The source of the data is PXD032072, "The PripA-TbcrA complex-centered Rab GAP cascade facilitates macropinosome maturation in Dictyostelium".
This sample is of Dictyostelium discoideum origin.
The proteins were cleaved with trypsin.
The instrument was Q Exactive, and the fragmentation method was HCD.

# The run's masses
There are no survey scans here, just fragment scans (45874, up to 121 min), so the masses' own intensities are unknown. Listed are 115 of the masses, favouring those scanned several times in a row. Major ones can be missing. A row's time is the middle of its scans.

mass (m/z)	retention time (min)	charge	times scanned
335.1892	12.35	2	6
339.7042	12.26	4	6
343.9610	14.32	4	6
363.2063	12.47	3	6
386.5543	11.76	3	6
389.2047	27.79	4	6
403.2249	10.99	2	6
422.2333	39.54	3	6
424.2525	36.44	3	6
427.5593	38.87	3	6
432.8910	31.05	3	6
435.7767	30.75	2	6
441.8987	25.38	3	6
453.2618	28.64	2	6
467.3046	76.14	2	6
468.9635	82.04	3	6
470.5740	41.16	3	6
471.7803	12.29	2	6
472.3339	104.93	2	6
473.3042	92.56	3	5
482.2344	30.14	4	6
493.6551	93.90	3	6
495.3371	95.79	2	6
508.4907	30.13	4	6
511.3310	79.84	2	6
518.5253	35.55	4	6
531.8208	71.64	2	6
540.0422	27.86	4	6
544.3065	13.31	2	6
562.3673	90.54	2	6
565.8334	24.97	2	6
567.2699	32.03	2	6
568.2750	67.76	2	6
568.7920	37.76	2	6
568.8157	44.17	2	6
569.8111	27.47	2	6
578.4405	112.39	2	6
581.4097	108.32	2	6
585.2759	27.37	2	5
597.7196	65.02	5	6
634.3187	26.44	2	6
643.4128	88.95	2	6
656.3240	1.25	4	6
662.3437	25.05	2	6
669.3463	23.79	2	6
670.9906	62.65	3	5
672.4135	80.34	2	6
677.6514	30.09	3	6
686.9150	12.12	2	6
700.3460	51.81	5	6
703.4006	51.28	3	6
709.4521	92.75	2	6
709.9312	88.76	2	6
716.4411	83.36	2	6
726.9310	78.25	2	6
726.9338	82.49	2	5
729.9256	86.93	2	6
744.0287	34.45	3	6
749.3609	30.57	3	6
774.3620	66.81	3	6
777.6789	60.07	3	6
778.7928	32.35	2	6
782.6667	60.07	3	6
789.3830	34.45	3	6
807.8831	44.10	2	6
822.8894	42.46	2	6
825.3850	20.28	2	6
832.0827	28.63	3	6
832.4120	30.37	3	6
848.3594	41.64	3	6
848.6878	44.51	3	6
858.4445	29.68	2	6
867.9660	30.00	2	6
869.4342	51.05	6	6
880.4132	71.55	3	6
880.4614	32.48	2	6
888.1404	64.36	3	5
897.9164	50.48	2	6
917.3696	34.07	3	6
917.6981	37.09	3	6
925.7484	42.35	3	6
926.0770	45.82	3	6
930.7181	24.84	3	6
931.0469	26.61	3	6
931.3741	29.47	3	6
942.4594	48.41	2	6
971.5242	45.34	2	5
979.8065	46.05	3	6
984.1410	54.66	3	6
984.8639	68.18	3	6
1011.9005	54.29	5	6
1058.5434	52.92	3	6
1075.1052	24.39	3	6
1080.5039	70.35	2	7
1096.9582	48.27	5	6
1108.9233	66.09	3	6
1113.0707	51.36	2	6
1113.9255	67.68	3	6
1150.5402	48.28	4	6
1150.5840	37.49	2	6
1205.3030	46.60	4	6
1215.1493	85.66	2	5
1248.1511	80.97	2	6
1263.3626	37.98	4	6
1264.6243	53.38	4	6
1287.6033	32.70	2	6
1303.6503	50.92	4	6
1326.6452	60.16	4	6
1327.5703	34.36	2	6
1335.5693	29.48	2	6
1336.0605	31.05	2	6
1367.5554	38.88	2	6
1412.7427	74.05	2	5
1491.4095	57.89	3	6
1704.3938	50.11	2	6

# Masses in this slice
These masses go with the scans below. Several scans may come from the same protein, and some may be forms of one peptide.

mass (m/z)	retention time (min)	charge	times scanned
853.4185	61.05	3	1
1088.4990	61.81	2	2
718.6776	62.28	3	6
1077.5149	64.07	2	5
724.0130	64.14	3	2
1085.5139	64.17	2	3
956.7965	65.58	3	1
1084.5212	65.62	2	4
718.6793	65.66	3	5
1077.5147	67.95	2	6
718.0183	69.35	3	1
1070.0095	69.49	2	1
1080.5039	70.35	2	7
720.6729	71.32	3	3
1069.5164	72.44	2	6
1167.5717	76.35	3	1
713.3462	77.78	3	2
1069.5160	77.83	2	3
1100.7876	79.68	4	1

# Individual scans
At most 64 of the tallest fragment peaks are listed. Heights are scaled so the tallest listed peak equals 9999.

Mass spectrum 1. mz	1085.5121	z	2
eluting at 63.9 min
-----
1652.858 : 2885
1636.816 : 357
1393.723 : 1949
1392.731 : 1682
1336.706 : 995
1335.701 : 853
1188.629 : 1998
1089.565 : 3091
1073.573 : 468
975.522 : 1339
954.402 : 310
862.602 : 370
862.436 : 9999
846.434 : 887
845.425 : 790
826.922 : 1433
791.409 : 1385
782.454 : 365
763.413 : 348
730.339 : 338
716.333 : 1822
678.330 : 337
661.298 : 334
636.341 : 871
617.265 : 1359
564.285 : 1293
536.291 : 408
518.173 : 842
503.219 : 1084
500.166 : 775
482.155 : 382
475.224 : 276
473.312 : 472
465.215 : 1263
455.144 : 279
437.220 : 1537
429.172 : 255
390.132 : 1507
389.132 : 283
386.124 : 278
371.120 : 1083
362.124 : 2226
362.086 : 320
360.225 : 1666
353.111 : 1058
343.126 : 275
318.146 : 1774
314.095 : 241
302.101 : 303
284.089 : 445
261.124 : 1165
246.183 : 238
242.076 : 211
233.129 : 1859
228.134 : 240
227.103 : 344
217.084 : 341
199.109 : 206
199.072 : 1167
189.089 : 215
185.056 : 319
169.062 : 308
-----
Fragment ions: 169.062 -> b2-H2O, 189.089 -> internal-SE-CO, 199.072 -> internal-SE-H2O, 199.109 -> internal-EP-CO, 217.084 -> internal-SE, 227.103 -> internal-EP, 228.134 -> internal-NL, 233.129 -> internal-PY-CO, 246.183 -> y2, 261.124 -> internal-PY, 284.089 -> b3-H2O, 302.101 -> b3, 318.146 -> internal-PYG, 360.225 -> y3, 371.120 -> b4-H2O, 389.132 -> b4, 390.132 -> internal-PEM[Dioxidation], 465.215 -> internal-PYGF, 473.312 -> y4, 500.166 -> b5-H2O, 503.219 -> internal-LPEM[Dioxidation], 518.173 -> b5, 564.285 -> internal-PYGFV, 617.265 -> internal-PEM[Dioxidation]IN, 636.341 -> y5, 678.330 -> internal-PYGFVN, 716.333 -> internal-PEM[Dioxidation]INV, 826.922 -> y14^2, 862.436 -> y7, 975.522 -> y8, 1089.565 -> y9, 1188.629 -> y10, 1335.701 -> y11, 1336.706 -> y11 iso1, 1392.731 -> y12, 1393.723 -> y12 iso1, 1652.858 -> y14
Putative peptide: EGDSEPYGFVNLPEM[Dioxidation]INVK (probable, 90%)
Source protein: PH domain-containing protein DDB_G0275795 (DDB_G0275795, Q1ZXL0)

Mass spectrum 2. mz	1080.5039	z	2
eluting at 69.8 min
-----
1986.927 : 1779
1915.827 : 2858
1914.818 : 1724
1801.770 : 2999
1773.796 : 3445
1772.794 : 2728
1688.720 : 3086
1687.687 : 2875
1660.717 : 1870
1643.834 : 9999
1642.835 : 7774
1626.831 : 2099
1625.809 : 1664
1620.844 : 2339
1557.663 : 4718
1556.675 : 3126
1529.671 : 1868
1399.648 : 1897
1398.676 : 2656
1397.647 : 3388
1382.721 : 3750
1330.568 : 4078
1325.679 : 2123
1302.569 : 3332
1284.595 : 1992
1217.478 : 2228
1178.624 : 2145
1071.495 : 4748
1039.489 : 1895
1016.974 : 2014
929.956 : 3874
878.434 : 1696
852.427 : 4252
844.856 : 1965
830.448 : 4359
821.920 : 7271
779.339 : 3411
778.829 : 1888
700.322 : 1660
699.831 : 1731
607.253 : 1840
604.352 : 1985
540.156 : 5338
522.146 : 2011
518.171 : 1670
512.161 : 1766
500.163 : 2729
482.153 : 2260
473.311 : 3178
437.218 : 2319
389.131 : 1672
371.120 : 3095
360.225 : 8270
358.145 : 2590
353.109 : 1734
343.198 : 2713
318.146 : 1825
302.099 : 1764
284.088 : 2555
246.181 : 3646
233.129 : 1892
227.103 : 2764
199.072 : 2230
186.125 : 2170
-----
Fragment ions: none made
Putative peptide: none found

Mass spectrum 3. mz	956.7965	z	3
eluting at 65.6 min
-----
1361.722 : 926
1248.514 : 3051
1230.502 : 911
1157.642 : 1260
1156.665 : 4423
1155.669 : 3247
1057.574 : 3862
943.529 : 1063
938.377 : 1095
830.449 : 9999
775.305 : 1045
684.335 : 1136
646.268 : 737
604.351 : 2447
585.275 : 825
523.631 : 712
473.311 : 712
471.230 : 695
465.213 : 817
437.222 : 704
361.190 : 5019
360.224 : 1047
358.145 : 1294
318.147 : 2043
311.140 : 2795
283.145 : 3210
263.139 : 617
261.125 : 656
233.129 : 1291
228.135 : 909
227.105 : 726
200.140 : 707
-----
Fragment ions: 200.140 -> internal-NL-CO, 227.105 -> internal-EP, 228.135 -> internal-NL, 233.129 -> internal-PY-CO, 261.125 -> internal-PY, 283.145 -> a2, 311.140 -> b2, 318.147 -> internal-PYG, 358.145 -> internal-PEM, 360.224 -> y3, 361.190 -> internal-FVN, 465.213 -> internal-PYGF, 471.230 -> internal-LPEM, 473.311 -> y4, 585.275 -> internal-PEMIN, 604.351 -> y5, 830.449 -> y7, 943.529 -> y8, 1057.574 -> y9, 1230.502 -> b10-H2O, 1248.514 -> b10
Putative peptide: FYYEKEGDSEPYGFVNLPEMINVK (probable, 90%)
Source protein: PH domain-containing protein DDB_G0275795 (DDB_G0275795, Q1ZXL0)

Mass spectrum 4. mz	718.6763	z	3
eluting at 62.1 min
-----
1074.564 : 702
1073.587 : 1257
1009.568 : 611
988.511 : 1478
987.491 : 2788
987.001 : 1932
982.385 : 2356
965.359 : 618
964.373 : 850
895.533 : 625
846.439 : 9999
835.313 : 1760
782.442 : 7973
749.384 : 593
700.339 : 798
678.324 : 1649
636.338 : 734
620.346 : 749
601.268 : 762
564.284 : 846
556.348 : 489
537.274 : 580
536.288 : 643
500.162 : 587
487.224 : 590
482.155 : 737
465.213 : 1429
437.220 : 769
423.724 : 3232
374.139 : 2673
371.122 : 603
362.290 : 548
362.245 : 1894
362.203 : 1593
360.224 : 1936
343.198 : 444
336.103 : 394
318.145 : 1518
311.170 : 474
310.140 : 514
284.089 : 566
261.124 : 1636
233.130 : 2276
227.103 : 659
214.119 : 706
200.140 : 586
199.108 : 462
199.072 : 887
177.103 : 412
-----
Against scan 1, this peptide measures about 16.00 Da lighter. The peaks in common include scan 1's y3. Moved by the same mass: that scan's y5 to 620.346, y7 to 846.439.
Fragment ions: 284.089 -> b3-H2O, 318.145 -> internal-PYG, 343.198 -> y3-NH3, 360.224 -> y3, 371.122 -> b4-H2O, 374.139 -> internal-PEM[Oxidation], 423.724 -> y7^2, 465.213 -> internal-PYGF, 487.224 -> internal-LPEM[Oxidation], 500.162 -> b5-H2O, 556.348 -> y5-CH4SO, 564.284 -> internal-PYGFV, 601.268 -> internal-PEM[Oxidation]IN, 620.346 -> y5, 678.324 -> internal-PYGFVN, 700.339 -> internal-PEM[Oxidation]INV, 749.384 -> y6, 782.442 -> y7-CH4SO, 835.313 -> b8, 846.439 -> y7, 895.533 -> y8-CH4SO, 964.373 -> b9-H2O, 982.385 -> b9, 1009.568 -> y9-CH4SO
Putative peptide: EGDSEPYGFVNLPEM[Oxidation]INVK (probable, 90%)
Source protein: PH domain-containing protein DDB_G0275795 (DDB_G0275795, Q1ZXL0)

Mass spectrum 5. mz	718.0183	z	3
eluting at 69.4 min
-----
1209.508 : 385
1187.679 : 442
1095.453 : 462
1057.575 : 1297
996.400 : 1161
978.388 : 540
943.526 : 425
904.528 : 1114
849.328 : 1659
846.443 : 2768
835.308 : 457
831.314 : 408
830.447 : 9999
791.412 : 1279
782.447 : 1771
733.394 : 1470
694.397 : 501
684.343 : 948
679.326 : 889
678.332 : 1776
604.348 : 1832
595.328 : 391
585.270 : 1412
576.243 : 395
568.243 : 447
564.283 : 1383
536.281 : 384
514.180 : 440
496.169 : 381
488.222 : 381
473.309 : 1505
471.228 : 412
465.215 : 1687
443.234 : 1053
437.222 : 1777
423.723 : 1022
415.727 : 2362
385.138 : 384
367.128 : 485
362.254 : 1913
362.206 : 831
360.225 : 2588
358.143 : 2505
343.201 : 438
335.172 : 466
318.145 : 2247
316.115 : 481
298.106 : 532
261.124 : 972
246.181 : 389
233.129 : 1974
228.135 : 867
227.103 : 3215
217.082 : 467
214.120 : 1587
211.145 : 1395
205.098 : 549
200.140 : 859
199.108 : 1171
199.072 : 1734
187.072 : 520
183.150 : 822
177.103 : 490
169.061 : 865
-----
Fragment ions: none made
Putative peptide: not identified

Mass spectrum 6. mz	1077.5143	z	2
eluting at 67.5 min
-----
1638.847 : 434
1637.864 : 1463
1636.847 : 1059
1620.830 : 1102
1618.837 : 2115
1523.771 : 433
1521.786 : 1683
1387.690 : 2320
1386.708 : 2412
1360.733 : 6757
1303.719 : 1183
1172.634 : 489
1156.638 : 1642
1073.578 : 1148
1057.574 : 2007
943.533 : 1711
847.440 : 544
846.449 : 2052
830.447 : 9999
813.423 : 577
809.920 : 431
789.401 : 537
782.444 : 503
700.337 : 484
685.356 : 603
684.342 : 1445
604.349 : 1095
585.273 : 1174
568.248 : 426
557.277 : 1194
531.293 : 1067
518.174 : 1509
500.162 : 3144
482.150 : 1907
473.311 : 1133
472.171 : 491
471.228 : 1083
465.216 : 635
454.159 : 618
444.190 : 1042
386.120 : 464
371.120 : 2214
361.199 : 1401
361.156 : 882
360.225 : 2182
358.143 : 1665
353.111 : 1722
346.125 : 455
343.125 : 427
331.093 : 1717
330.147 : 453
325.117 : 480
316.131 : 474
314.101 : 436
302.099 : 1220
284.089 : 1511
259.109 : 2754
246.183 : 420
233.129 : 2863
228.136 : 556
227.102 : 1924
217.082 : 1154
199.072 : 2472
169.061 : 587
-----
Compared with scan 1, this peptide measures about 16.00 Da lighter. Shared peaks include that scan's b3, b5, y2, y3 and y4. Moved by the same mass: that scan's y14 to 1636.847.
Fragment ions: 169.061 -> b2-H2O, 199.072 -> internal-SE-H2O, 217.082 -> internal-SE, 227.102 -> internal-PE, 228.136 -> internal-NL, 246.183 -> y2, 284.089 -> b3-H2O, 302.099 -> b3, 358.143 -> internal-PEM, 360.225 -> y3, 371.120 -> b4-H2O, 471.228 -> internal-LPEM, 473.311 -> y4, 500.162 -> b5-H2O, 518.174 -> b5, 585.273 -> internal-PEMIN, 604.349 -> y5, 684.342 -> internal-PEMINV, 809.920 -> y14-H2O^2, 813.423 -> y7-NH3, 830.447 -> y7, 943.533 -> y8, 1057.574 -> y9, 1156.638 -> y10, 1303.719 -> y11, 1360.733 -> y12, 1618.837 -> y14-H2O, 1636.847 -> y14
Putative peptide: EGDSEP[Oxidation]YGFVNLPEMINVK (secure, 99%)
Source protein: PH domain-containing protein DDB_G0275795 (DDB_G0275795, Q1ZXL0)

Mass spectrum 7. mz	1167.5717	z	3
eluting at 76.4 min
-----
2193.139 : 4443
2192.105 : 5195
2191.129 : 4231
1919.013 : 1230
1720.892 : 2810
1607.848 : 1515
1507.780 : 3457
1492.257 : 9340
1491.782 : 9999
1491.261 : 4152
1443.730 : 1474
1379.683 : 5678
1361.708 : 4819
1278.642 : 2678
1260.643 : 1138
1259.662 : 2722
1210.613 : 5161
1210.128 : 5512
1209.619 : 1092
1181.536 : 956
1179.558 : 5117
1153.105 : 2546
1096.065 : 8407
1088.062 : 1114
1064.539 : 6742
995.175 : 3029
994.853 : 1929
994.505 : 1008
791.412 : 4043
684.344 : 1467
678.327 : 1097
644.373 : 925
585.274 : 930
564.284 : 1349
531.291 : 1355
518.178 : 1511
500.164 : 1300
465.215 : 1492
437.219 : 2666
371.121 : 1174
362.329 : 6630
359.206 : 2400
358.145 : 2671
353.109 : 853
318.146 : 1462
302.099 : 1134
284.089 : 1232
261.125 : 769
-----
Fragment ions: 284.089 -> b3-H2O, 302.099 -> b3, 318.146 -> internal-PYG, 358.145 -> internal-PEM, 359.206 -> y3, 371.121 -> b4-H2O, 465.215 -> internal-PYGF, 500.164 -> b5-H2O, 518.178 -> b5, 531.291 -> y5, 564.284 -> internal-PYGFV, 585.274 -> internal-PEMIN, 644.373 -> y6, 678.327 -> internal-PYGFVN, 684.344 -> internal-PEMINV, 1064.539 -> y10, 1096.065 -> y20^2, 1179.558 -> y11, 1209.619 -> y22^2, 1210.128 -> y22^2 iso1, 1278.642 -> y12, 1379.683 -> y13, 1491.261 -> y27^2, 1507.780 -> y14, 1720.892 -> y16, 2191.129 -> y20
Putative peptide: EGDSEPYGFVNLPEMINVKTVDSGFELATPSR isolated at M+2 (favoured, 65%); else EGDSEPYGFVN[Deamidated]LPEMINVKTVDSGFELATPSR isolated at M+1 (outside chance, 25%)
Source protein: PH domain-containing protein DDB_G0275795 (DDB_G0275795, Q1ZXL0)

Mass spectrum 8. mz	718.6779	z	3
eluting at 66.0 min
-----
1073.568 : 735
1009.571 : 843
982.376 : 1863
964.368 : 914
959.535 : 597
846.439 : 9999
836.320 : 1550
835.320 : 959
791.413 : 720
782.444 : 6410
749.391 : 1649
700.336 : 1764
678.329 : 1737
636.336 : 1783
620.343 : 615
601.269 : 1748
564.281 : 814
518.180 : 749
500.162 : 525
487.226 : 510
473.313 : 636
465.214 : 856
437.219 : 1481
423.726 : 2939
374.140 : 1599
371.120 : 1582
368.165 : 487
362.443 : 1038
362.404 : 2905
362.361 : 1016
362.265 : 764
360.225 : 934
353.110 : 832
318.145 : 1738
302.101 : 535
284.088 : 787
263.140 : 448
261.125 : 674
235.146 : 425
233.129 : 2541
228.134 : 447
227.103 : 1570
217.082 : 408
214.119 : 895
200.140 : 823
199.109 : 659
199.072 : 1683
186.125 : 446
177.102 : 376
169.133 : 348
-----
The same neutral mass as scan 6, at another charge, but 2 min earlier. A modification may sit on another residue here, which would move the fragments between the two sites. Shared peaks include that scan's b3, b5, y3 and y4.
Fragment ions: 284.088 -> b3-H2O, 302.101 -> b3, 318.145 -> internal-PYG, 360.225 -> y3, 368.165 -> internal-YGF, 371.120 -> b4-H2O, 374.140 -> internal-PEM[Oxidation], 423.726 -> y7^2, 465.214 -> internal-PYGF, 473.313 -> y4, 487.226 -> internal-LPEM[Oxidation], 500.162 -> b5-H2O, 518.180 -> b5, 601.269 -> internal-PEM[Oxidation]IN, 620.343 -> y5, 678.329 -> internal-PYGFVN, 700.336 -> internal-PEM[Oxidation]INV, 749.391 -> y6, 782.444 -> y7-CH4SO, 835.320 -> b8, 846.439 -> y7, 959.535 -> y8, 964.368 -> b9-H2O, 982.376 -> b9, 1009.571 -> y9-CH4SO, 1073.568 -> y9
Putative peptide: EGDSEPYGFVNLPEM[Oxidation]INVK (secure, 99%)
Source protein: PH domain-containing protein DDB_G0275795 (DDB_G0275795, Q1ZXL0)

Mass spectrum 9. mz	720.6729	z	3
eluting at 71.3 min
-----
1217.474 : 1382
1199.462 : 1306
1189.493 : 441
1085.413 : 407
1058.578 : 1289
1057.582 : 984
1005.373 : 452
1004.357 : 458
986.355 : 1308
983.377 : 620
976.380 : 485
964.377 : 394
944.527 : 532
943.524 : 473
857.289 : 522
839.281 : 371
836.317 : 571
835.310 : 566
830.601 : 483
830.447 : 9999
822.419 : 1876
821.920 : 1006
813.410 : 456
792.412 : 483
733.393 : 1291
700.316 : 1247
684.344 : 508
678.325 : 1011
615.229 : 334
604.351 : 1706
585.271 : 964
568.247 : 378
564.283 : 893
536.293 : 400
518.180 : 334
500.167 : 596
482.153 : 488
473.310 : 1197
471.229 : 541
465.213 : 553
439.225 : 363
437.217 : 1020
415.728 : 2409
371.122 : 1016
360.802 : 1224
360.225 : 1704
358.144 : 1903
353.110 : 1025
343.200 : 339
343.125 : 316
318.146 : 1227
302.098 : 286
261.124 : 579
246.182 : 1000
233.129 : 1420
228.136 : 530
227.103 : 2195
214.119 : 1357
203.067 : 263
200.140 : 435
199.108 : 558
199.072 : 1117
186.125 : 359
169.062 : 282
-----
Fragment ions: none made
Putative peptide: unassigned

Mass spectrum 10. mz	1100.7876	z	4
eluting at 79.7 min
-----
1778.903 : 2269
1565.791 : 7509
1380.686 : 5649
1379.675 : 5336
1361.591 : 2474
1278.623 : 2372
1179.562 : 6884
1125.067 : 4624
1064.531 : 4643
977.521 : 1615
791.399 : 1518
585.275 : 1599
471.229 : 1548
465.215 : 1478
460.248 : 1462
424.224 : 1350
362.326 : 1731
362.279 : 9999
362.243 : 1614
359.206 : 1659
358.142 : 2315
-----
Fragment ions: 358.142 -> internal-PEM, 359.206 -> y3, 424.224 -> b3, 460.248 -> y4, 465.215 -> internal-PYGF, 471.229 -> internal-LPEM, 585.275 -> internal-PEMIN, 977.521 -> y9, 1064.531 -> y10, 1125.067 -> y20^2, 1179.562 -> y11, 1278.623 -> y12, 1361.591 -> b11, 1379.675 -> y13, 1380.686 -> y13 iso1, 1565.791 -> y14, 1778.903 -> y16
Putative peptide: LFYYEKEGDSEPYGFVNLPEMINVK[Carboxymethyl]TVDSGFELATPSR (outside chance, 35%)
Source protein: PH domain-containing protein DDB_G0275795 (DDB_G0275795, Q1ZXL0), if the peptide is right

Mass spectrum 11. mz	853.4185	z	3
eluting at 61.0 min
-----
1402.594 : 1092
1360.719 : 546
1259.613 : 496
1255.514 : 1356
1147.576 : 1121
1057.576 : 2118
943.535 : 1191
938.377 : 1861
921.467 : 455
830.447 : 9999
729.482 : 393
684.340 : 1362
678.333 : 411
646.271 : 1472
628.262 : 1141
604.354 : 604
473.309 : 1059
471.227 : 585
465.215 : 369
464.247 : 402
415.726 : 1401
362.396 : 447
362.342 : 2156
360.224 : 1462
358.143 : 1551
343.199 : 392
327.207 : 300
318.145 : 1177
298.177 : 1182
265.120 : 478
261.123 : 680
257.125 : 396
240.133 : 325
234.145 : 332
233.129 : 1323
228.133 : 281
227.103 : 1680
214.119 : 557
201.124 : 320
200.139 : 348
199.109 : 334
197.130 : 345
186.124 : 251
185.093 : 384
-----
Relative to scan 3, this peptide measures about 310.13 Da lighter. Recurring here: scan 3's y3, y4, y5, y7, y8 and y9. Moved by the same mass: scan 3's b10 to 938.377 (b8 here).
Fragment ions: 186.124 -> internal-VN-CO, 199.109 -> internal-EP-CO, 200.139 -> internal-NL-CO, 214.119 -> internal-VN, 227.103 -> internal-EP, 228.133 -> internal-NL, 233.129 -> internal-PY-CO, 261.123 -> internal-PY, 265.120 -> a2, 318.145 -> internal-PYG, 343.199 -> y3-NH3, 358.143 -> internal-PEM, 360.224 -> y3, 415.726 -> y7^2, 465.215 -> internal-PYGF, 471.227 -> internal-LPEM, 473.309 -> y4, 604.354 -> y5, 628.262 -> b11^2, 684.340 -> internal-PEMINV, 830.447 -> y7, 938.377 -> b8, 943.535 -> y8, 1057.576 -> y9, 1255.514 -> b11, 1360.719 -> y12, 1402.594 -> b12
Putative peptide: YEKEGDSEPYGFVNLPEMINVK (probable, 90%)
Source protein: PH domain-containing protein DDB_G0275795 (DDB_G0275795, Q1ZXL0)

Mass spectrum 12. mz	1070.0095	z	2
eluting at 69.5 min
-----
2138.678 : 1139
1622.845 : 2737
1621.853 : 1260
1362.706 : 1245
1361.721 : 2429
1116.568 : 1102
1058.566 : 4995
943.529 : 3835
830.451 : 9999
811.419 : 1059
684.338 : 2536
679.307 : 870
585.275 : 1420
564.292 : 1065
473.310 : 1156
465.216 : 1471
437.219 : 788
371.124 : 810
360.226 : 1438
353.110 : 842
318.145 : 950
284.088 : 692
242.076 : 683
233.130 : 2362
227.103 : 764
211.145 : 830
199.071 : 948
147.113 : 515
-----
Relative to scan 8, the neutral mass is about 15.01 Da lighter. Shared peaks include that scan's y3 and y4. Shifted by that mass: that scan's y9 to 1058.566.
Fragment ions: 147.113 -> y1, 211.145 -> internal-LP, 227.103 -> internal-EP, 284.088 -> b3-H2O, 318.145 -> internal-PYG, 360.226 -> y3, 371.124 -> b4-H2O, 465.216 -> internal-PYGF, 473.310 -> y4, 585.275 -> internal-PEMIN, 684.338 -> internal-PEMINV, 811.419 -> y14^2, 830.451 -> y7, 943.529 -> y8, 1058.566 -> y9, 1361.721 -> y12, 1621.853 -> y14
Putative peptide: EGDSEPYGFVN[Deamidated]LPEMINVK (probable, 90%)
Source protein: PH domain-containing protein DDB_G0275795 (DDB_G0275795, Q1ZXL0)

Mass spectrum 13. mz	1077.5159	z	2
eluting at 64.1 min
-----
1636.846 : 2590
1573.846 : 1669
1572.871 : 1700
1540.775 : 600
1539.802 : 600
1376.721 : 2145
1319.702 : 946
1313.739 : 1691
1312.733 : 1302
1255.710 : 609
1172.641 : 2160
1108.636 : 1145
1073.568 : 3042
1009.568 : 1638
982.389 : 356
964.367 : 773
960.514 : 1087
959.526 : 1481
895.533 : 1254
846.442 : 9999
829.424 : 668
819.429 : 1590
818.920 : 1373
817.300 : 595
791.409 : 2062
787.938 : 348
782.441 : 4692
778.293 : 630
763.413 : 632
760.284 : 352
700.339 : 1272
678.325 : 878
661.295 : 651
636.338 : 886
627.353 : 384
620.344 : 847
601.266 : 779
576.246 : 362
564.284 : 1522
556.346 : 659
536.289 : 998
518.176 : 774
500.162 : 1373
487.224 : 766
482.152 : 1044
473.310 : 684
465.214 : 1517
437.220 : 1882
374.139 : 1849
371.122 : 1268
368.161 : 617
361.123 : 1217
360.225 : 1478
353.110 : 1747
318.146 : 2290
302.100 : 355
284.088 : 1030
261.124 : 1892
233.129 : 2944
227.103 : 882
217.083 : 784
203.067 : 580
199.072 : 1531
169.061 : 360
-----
Same precursor as scan 6, but 3 min earlier. A modification may sit on another residue here, which would move the fragments between the two sites. Shared peaks include scan 6's b3, b5, y3, y4 and y14.
Fragment ions: 169.061 -> b2-H2O, 199.072 -> internal-SE-H2O, 203.067 -> internal-DS, 217.083 -> internal-SE, 227.103 -> internal-EP, 233.129 -> internal-PY-CO, 261.124 -> internal-PY, 284.088 -> b3-H2O, 302.100 -> b3, 318.146 -> internal-PYG, 360.225 -> y3, 368.161 -> internal-YGF, 371.122 -> b4-H2O, 374.139 -> internal-PEM[Oxidation], 465.214 -> internal-PYGF, 473.310 -> y4, 487.224 -> internal-LPEM[Oxidation], 500.162 -> b5-H2O, 518.176 -> b5, 556.346 -> y5-CH4SO, 564.284 -> internal-PYGFV, 601.266 -> internal-PEM[Oxidation]IN, 620.344 -> y5, 678.325 -> internal-PYGFVN, 700.339 -> internal-PEM[Oxidation]INV, 760.284 -> b7-H2O, 778.293 -> b7, 782.441 -> y7-CH4SO, 817.300 -> b8-H2O, 818.920 -> y14^2, 819.429 -> y14^2 iso1, 829.424 -> y7-NH3, 846.442 -> y7, 895.533 -> y8-CH4SO, 959.526 -> y8, 964.367 -> b9-H2O, 982.389 -> b9, 1009.568 -> y9-CH4SO, 1073.568 -> y9, 1108.636 -> y10-CH4SO, 1172.641 -> y10, 1255.710 -> y11-CH4SO, 1312.733 -> y12-CH4SO, 1313.739 -> y12-CH4SO iso1, 1319.702 -> y11, 1376.721 -> y12, 1539.802 -> y13, 1636.846 -> y14
Putative peptide: EGDSEPYGFVNLPEM[Oxidation]INVK (secure, 99%)
Source protein: PH domain-containing protein DDB_G0275795 (DDB_G0275795, Q1ZXL0)

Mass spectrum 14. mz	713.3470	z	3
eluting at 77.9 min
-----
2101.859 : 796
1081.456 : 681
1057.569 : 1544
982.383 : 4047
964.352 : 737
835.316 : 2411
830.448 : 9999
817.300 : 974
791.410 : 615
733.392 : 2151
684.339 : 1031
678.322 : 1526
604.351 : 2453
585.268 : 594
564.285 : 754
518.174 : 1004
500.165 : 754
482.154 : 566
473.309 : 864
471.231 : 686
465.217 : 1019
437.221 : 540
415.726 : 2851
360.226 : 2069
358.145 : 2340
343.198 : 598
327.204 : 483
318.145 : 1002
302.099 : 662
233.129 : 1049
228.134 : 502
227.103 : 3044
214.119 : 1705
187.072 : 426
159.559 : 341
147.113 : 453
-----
Relative to scan 12, the neutral mass is about 0.99 Da lighter. Recurring here: scan 12's y1, y3, y4 and y7. Moved by the same mass: that scan's y9 to 1057.569.
Fragment ions: 147.113 -> y1, 187.072 -> b2, 214.119 -> internal-VN, 227.103 -> internal-EP, 228.134 -> internal-NL, 302.099 -> b3, 318.145 -> internal-PYG, 327.204 -> internal-VNL, 343.198 -> y3-NH3, 358.145 -> internal-PEM, 360.226 -> y3, 415.726 -> y7^2, 465.217 -> internal-PYGF, 471.231 -> internal-LPEM, 473.309 -> y4, 500.165 -> b5-H2O, 518.174 -> b5, 564.285 -> internal-PYGFV, 585.268 -> internal-PEMIN, 604.351 -> y5, 678.322 -> internal-PYGFVN, 684.339 -> internal-PEMINV, 733.392 -> y6, 817.300 -> b8-H2O, 830.448 -> y7, 835.316 -> b8, 982.383 -> b9, 1057.569 -> y9, 1081.456 -> b10
Putative peptide: EGDSEPYGFVNLPEMINVK (secure, 99%)
Source protein: PH domain-containing protein DDB_G0275795 (DDB_G0275795, Q1ZXL0)

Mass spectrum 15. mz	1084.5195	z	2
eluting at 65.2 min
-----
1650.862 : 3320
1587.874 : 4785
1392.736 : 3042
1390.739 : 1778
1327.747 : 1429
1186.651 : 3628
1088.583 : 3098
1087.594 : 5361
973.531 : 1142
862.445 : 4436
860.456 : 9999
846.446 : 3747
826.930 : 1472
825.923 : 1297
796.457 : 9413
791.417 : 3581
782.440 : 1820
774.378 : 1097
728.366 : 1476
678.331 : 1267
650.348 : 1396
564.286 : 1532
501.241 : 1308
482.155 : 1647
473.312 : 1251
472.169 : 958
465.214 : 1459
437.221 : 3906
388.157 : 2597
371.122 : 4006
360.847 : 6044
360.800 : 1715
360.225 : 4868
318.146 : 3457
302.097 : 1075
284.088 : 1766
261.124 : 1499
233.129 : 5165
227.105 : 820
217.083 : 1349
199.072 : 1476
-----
Against scan 13, this peptide measures about 14.01 Da heavier. The peaks in common include scan 13's b3, y3 and y4. Moved by the same mass: that scan's y7 to 860.456, y8 to 973.531, y9 to 1087.594, y10 to 1186.651, y12 to 1390.739.
Fragment ions: 284.088 -> b3-H2O, 302.097 -> b3, 318.146 -> internal-PYG, 360.225 -> y3, 371.122 -> b4-H2O, 388.157 -> internal-PE[Methyl]M[Oxidation], 465.214 -> internal-PYGF, 473.312 -> y4, 501.241 -> internal-LPE[Methyl]M[Oxidation], 564.286 -> internal-PYGFV, 796.457 -> y7-CH4SO, 825.923 -> y14^2, 860.456 -> y7, 973.531 -> y8, 1087.594 -> y9, 1186.651 -> y10, 1390.739 -> y12, 1650.862 -> y14
Putative peptide: EGDSEPYGFVNLPE[Methyl]M[Oxidation]INVK (probable, 85%)
Source protein: PH domain-containing protein DDB_G0275795 (DDB_G0275795, Q1ZXL0)

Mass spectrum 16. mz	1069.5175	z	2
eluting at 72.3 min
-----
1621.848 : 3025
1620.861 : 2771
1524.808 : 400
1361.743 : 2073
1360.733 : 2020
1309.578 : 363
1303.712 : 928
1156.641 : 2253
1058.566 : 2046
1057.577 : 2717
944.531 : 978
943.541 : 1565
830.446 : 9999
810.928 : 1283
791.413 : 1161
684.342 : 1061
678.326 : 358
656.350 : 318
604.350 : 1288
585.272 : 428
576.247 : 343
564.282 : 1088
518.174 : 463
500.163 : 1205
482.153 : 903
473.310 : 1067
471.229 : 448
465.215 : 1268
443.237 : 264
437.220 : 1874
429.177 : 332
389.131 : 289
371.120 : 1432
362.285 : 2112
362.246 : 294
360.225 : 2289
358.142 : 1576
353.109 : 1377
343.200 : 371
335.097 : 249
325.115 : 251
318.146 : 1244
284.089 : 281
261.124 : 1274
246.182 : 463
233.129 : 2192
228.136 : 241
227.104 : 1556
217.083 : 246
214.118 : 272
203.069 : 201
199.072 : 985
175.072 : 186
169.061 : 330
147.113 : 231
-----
Same neutral mass as scan 14, in a different charge state, but 6 min earlier. Shared peaks include that scan's b5, y1, y3, y4, y5, y7 and y9.
Fragment ions: 147.113 -> y1, 169.061 -> b2-H2O, 175.072 -> internal-DS-CO, 199.072 -> internal-SE-H2O, 203.069 -> internal-DS, 214.118 -> internal-VN, 217.083 -> internal-SE, 227.104 -> internal-EP, 228.136 -> internal-NL, 233.129 -> internal-PY-CO, 246.182 -> y2, 261.124 -> internal-PY, 284.089 -> b3-H2O, 318.146 -> internal-PYG, 343.200 -> y3-NH3, 358.142 -> internal-PEM, 360.225 -> y3, 371.120 -> b4-H2O, 389.131 -> b4, 465.215 -> internal-PYGF, 471.229 -> internal-LPEM, 473.310 -> y4, 500.163 -> b5-H2O, 518.174 -> b5, 564.282 -> internal-PYGFV, 585.272 -> internal-PEMIN, 604.350 -> y5, 678.326 -> internal-PYGFVN, 684.342 -> internal-PEMINV, 810.928 -> y14^2, 830.446 -> y7, 1057.577 -> y9, 1156.641 -> y10, 1303.712 -> y11, 1360.733 -> y12, 1361.743 -> y12 iso1, 1620.861 -> y14
Putative peptide: EGDSEPYGFVNLPEMINVK (secure, 99%)
Source protein: PH domain-containing protein DDB_G0275795 (DDB_G0275795, Q1ZXL0)

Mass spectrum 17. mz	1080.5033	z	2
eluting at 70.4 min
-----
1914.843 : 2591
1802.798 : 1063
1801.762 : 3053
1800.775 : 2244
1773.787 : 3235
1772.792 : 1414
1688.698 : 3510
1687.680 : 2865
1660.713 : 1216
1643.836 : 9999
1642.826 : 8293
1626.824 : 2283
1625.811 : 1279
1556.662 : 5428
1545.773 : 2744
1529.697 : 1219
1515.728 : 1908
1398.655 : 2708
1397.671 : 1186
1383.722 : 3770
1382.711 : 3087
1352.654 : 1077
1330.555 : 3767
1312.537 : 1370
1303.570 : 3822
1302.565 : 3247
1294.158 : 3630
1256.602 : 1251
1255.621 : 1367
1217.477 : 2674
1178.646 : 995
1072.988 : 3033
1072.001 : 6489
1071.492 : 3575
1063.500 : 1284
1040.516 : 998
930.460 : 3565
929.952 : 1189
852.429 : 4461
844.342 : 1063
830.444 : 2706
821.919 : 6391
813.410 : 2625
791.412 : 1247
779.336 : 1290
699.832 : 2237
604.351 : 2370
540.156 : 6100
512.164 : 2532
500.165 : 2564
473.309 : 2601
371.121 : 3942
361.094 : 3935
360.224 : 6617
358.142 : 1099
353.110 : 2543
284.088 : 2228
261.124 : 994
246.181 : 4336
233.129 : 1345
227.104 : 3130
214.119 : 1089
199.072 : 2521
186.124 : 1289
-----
Fragment ions: none made
Putative peptide: not identified

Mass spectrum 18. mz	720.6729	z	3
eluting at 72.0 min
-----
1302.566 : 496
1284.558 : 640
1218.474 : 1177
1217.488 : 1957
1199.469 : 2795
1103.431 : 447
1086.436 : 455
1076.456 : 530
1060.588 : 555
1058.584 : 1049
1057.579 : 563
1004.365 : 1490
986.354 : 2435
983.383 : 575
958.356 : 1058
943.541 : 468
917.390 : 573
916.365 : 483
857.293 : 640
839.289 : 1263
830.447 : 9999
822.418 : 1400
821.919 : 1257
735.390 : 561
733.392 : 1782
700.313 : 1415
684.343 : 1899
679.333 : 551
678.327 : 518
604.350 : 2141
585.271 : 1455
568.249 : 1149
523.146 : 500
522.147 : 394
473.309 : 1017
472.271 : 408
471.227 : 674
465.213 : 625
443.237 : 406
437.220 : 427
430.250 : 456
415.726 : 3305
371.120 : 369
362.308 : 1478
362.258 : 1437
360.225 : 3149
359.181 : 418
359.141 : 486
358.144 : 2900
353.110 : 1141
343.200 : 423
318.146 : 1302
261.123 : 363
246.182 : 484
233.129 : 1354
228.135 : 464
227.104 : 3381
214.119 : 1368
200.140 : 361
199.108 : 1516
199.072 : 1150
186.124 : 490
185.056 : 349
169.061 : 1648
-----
Relative to scan 16, this peptide measures about 21.98 Da heavier. Shared peaks include that scan's y2, y3, y4, y5, y7 and y9.
Fragment ions: 186.124 -> internal-VN-CO, 199.108 -> internal-EP-CO, 200.140 -> internal-NL-CO, 214.119 -> internal-VN, 227.104 -> internal-EP, 228.135 -> internal-NL, 233.129 -> internal-PY-CO, 246.182 -> y2, 261.123 -> internal-PY, 318.146 -> internal-PYG, 343.200 -> y3-NH3, 358.144 -> internal-PEM, 360.225 -> y3, 415.726 -> y7^2, 465.213 -> internal-PYGF, 471.227 -> internal-LPEM, 472.271 -> y8^2, 473.309 -> y4, 522.147 -> b5-H2O, 585.271 -> internal-PEMIN, 604.350 -> y5, 678.327 -> internal-PYGFVN, 684.343 -> internal-PEMINV, 733.392 -> y6, 830.447 -> y7, 839.289 -> b8-H2O, 857.293 -> b8, 943.541 -> y8, 986.354 -> b9-H2O, 1004.365 -> b9, 1057.579 -> y9, 1103.431 -> b10, 1199.469 -> b11-H2O, 1217.488 -> b11
Putative peptide: EGDSEPYGFVNLPEMINVK and a sodium ion in place of a proton (+21.982 Da), position not fixed by the fragments (probable, 90%)
Source protein: PH domain-containing protein DDB_G0275795 (DDB_G0275795, Q1ZXL0)

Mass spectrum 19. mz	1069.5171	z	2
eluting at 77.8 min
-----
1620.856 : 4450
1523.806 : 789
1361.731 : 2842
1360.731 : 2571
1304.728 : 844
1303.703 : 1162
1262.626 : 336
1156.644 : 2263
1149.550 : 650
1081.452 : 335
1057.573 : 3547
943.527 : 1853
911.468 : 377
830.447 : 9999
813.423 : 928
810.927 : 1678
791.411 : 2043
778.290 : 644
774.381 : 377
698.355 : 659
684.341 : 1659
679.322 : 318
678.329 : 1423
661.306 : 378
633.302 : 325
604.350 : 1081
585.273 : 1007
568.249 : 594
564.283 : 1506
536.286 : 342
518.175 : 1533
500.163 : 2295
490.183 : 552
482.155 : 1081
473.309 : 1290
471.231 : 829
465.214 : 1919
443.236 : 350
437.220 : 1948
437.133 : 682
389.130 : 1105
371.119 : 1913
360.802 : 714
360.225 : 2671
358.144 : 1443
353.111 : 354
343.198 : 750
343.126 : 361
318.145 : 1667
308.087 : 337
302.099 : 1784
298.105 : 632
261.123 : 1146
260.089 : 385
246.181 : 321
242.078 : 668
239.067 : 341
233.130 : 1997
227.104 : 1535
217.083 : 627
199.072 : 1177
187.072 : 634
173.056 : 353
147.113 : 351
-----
Same neutral mass as scan 14, at another charge and at about the same time. Shared peaks include scan 14's b5, b10, y1, y3, y4, y5, y7 and y9.
Fragment ions: 147.113 -> y1, 173.056 -> internal-GD, 187.072 -> b2, 199.072 -> internal-SE-H2O, 217.083 -> internal-SE, 227.104 -> internal-EP, 233.130 -> internal-PY-CO, 242.078 -> internal-GDS-H2O, 246.181 -> y2, 260.089 -> internal-GDS, 261.123 -> internal-PY, 302.099 -> b3, 318.145 -> internal-PYG, 343.198 -> y3-NH3, 358.144 -> internal-PEM, 360.225 -> y3, 371.119 -> b4-H2O, 389.130 -> b4, 465.214 -> internal-PYGF, 471.231 -> internal-LPEM, 473.309 -> y4, 490.183 -> a5, 500.163 -> b5-H2O, 518.175 -> b5, 564.283 -> internal-PYGFV, 585.273 -> internal-PEMIN, 604.350 -> y5, 678.329 -> internal-PYGFVN, 684.341 -> internal-PEMINV, 778.290 -> b7, 810.927 -> y14^2, 813.423 -> y7-NH3, 830.447 -> y7, 943.527 -> y8, 1057.573 -> y9, 1081.452 -> b10, 1156.644 -> y10, 1303.703 -> y11, 1360.731 -> y12, 1361.731 -> y12 iso1, 1523.806 -> y13, 1620.856 -> y14
Putative peptide: EGDSEPYGFVNLPEMINVK (secure, 99%)
Source protein: PH domain-containing protein DDB_G0275795 (DDB_G0275795, Q1ZXL0)

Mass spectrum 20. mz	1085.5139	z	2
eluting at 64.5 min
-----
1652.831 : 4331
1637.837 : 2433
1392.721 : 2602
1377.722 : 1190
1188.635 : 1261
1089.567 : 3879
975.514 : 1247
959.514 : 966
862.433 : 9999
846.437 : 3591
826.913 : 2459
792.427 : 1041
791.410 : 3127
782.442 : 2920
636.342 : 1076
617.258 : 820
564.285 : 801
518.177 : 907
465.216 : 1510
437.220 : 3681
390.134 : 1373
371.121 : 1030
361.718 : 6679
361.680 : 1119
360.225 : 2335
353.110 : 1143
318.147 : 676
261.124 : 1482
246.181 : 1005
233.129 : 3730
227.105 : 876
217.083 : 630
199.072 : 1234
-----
The same precursor as scan 1. Recurring here: scan 1's y5, y7, y8, y9, y10, y12, y14 and y14^2.
Fragment ions: 199.072 -> internal-SE-H2O, 217.083 -> internal-SE, 227.105 -> internal-EP, 233.129 -> internal-PY-CO, 246.181 -> y2, 261.124 -> internal-PY, 318.147 -> internal-PYG, 360.225 -> y3, 371.121 -> b4-H2O, 390.134 -> internal-PEM[Dioxidation], 465.216 -> internal-PYGF, 518.177 -> b5, 564.285 -> internal-PYGFV, 617.258 -> internal-PEM[Dioxidation]IN, 636.342 -> y5, 826.913 -> y14^2, 862.433 -> y7, 975.514 -> y8, 1089.567 -> y9, 1188.635 -> y10, 1392.721 -> y12, 1652.831 -> y14
Putative peptide: EGDSEPYGFVNLPEM[Dioxidation]INVK (probable, 90%)
Source protein: PH domain-containing protein DDB_G0275795 (DDB_G0275795, Q1ZXL0)

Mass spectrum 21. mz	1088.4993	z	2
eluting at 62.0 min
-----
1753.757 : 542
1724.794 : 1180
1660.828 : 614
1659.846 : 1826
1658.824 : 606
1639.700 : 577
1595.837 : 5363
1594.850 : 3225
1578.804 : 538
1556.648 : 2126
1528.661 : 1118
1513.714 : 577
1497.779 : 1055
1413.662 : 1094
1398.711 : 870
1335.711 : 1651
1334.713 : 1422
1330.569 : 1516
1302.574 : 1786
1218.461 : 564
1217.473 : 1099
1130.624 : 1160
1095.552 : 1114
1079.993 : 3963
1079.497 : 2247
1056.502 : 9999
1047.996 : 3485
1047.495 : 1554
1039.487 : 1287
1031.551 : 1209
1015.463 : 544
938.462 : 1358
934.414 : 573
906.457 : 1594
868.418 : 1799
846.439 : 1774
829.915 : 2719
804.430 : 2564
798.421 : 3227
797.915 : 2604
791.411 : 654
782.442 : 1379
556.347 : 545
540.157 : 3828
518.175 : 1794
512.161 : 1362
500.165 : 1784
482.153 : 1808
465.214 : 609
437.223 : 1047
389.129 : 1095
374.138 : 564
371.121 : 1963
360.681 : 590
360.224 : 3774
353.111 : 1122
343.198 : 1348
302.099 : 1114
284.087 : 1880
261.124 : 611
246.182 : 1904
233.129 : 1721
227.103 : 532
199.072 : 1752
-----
Fragment ions: none made
Putative peptide: no peptide assigned

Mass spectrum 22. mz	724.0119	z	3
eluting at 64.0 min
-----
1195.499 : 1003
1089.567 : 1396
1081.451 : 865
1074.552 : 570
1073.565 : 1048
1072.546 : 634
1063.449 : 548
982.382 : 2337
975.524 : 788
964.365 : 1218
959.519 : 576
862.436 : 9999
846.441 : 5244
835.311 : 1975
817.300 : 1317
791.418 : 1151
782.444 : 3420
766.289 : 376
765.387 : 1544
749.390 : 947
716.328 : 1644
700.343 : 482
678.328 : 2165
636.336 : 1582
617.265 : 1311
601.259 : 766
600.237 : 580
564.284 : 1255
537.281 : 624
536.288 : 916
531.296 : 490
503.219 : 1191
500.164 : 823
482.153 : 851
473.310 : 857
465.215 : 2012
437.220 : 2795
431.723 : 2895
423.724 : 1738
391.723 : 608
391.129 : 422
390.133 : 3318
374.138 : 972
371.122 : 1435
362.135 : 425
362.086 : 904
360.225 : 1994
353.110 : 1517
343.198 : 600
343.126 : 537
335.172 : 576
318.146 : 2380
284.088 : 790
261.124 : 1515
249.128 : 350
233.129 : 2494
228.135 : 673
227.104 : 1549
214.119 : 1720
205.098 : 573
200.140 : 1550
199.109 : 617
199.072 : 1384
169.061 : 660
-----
Same neutral mass as scan 20, in a different charge state. Shared peaks include scan 20's y3, y5, y7, y8 and y9.
Fragment ions: 169.061 -> b2-H2O, 284.088 -> b3-H2O, 318.146 -> internal-PYG, 343.198 -> y3-NH3, 360.225 -> y3, 371.122 -> b4-H2O, 390.133 -> internal-PEM[Dioxidation], 431.723 -> y7^2, 465.215 -> internal-PYGF, 473.310 -> y4, 500.164 -> b5-H2O, 503.219 -> internal-LPEM[Dioxidation], 564.284 -> internal-PYGFV, 617.265 -> internal-PEM[Dioxidation]IN, 636.336 -> y5, 678.328 -> internal-PYGFVN, 716.328 -> internal-PEM[Dioxidation]INV, 765.387 -> y6, 817.300 -> b8-H2O, 835.311 -> b8, 862.436 -> y7, 964.365 -> b9-H2O, 975.524 -> y8, 982.382 -> b9, 1063.449 -> b10-H2O, 1072.546 -> y9-NH3, 1081.451 -> b10, 1089.567 -> y9, 1195.499 -> b11
Putative peptide: EGDSEPYGFVNLPEM[Dioxidation]INVK (probable, 90%)
Source protein: PH domain-containing protein DDB_G0275795 (DDB_G0275795, Q1ZXL0)

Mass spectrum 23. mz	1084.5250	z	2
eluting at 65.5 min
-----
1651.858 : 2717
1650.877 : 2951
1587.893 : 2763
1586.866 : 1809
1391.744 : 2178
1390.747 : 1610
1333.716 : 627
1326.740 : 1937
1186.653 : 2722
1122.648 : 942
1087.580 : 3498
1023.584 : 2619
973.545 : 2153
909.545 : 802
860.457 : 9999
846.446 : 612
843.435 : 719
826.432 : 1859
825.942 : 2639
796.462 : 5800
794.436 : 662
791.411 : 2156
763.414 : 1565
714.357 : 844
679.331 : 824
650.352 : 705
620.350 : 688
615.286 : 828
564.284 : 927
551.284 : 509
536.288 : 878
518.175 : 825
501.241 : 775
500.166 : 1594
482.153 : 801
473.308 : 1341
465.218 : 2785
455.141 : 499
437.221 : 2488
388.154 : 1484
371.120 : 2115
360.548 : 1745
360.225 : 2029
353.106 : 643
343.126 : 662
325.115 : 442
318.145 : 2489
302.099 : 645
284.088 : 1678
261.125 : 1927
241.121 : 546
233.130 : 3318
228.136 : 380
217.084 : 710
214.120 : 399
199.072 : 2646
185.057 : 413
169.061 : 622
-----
Same precursor as scan 15 and at about the same time. The peaks in common include scan 15's y4, y7, y8, y9, y10, y12, y14 and y14^2.
Fragment ions: 169.061 -> b2-H2O, 199.072 -> internal-SE-H2O, 214.120 -> internal-VN, 217.084 -> internal-SE, 228.136 -> internal-NL, 233.130 -> internal-PY-CO, 241.121 -> internal-PE[Methyl], 261.125 -> internal-PY, 284.088 -> b3-H2O, 302.099 -> b3, 318.145 -> internal-PYG, 360.225 -> y3, 371.120 -> b4-H2O, 388.154 -> internal-PE[Methyl]M[Oxidation], 465.218 -> internal-PYGF, 473.308 -> y4, 500.166 -> b5-H2O, 501.241 -> internal-LPE[Methyl]M[Oxidation], 518.175 -> b5, 564.284 -> internal-PYGFV, 615.286 -> internal-PE[Methyl]M[Oxidation]IN, 620.350 -> y5, 763.414 -> y6, 796.462 -> y7-CH4SO, 825.942 -> y14^2, 843.435 -> y7-NH3, 860.457 -> y7, 909.545 -> y8-CH4SO, 973.545 -> y8, 1023.584 -> y9-CH4SO, 1087.580 -> y9, 1122.648 -> y10-CH4SO, 1186.653 -> y10, 1326.740 -> y12-CH4SO, 1333.716 -> y11, 1390.747 -> y12, 1391.744 -> y12 iso1, 1586.866 -> y14-CH4SO, 1650.877 -> y14
Putative peptide: EGDSEPYGFVNLPE[Methyl]M[Oxidation]INVK (probable, 90%)
Source protein: PH domain-containing protein DDB_G0275795 (DDB_G0275795, Q1ZXL0)

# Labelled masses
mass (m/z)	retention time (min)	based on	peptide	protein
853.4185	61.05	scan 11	YEKEGDSEPYGFVNLPEMINVK	DDB_G0275795
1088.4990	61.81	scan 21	unassigned	-
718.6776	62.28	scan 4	EGDSEPYGFVNLPEM[Oxidation]INVK	DDB_G0275795
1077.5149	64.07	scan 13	EGDSEPYGFVNLPEM[Oxidation]INVK	DDB_G0275795
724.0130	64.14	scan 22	EGDSEPYGFVNLPEM[Dioxidation]INVK	DDB_G0275795
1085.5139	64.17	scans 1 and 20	EGDSEPYGFVNLPEM[Dioxidation]INVK	DDB_G0275795
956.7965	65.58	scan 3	FYYEKEGDSEPYGFVNLPEMINVK	DDB_G0275795
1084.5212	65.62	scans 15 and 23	EGDSEPYGFVNLPE[Methyl]M[Oxidation]INVK	DDB_G0275795
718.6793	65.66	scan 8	EGDSEPYGFVNLPEM[Oxidation]INVK	DDB_G0275795
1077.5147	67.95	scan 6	EGDSEP[Oxidation]YGFVNLPEMINVK	DDB_G0275795
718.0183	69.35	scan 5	unassigned	-
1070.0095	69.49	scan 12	EGDSEPYGFVN[Deamidated]LPEMINVK	DDB_G0275795
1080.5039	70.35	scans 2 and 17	unassigned	-
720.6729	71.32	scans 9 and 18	EGDSEPYGFVNLPEMINVK plus a sodium ion in place of a proton (+21.982 Da), site not determined	DDB_G0275795
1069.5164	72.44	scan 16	EGDSEPYGFVNLPEMINVK	DDB_G0275795
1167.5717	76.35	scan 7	EGDSEPYGFVNLPEMINVKTVDSGFELATPSR isolated at M+2 (uncertain)	DDB_G0275795
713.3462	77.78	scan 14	EGDSEPYGFVNLPEMINVK	DDB_G0275795
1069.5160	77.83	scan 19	EGDSEPYGFVNLPEMINVK	DDB_G0275795
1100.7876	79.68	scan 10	LFYYEKEGDSEPYGFVNLPEMINVK[Carboxymethyl]TVDSGFELATPSR (only a guess)	DDB_G0275795, if the peptide is right

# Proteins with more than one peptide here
- Scans 1, 3, 4, 6, 7, 8, 11, 12, 13, 14, 15, 16, 18, 19, 20, 22 and 23: 4 peptides of PH domain-containing protein DDB_G0275795 (DDB_G0275795, Q1ZXL0). These scans cover residues 156-192 of its 808 residues. Scan 10 may belong here too.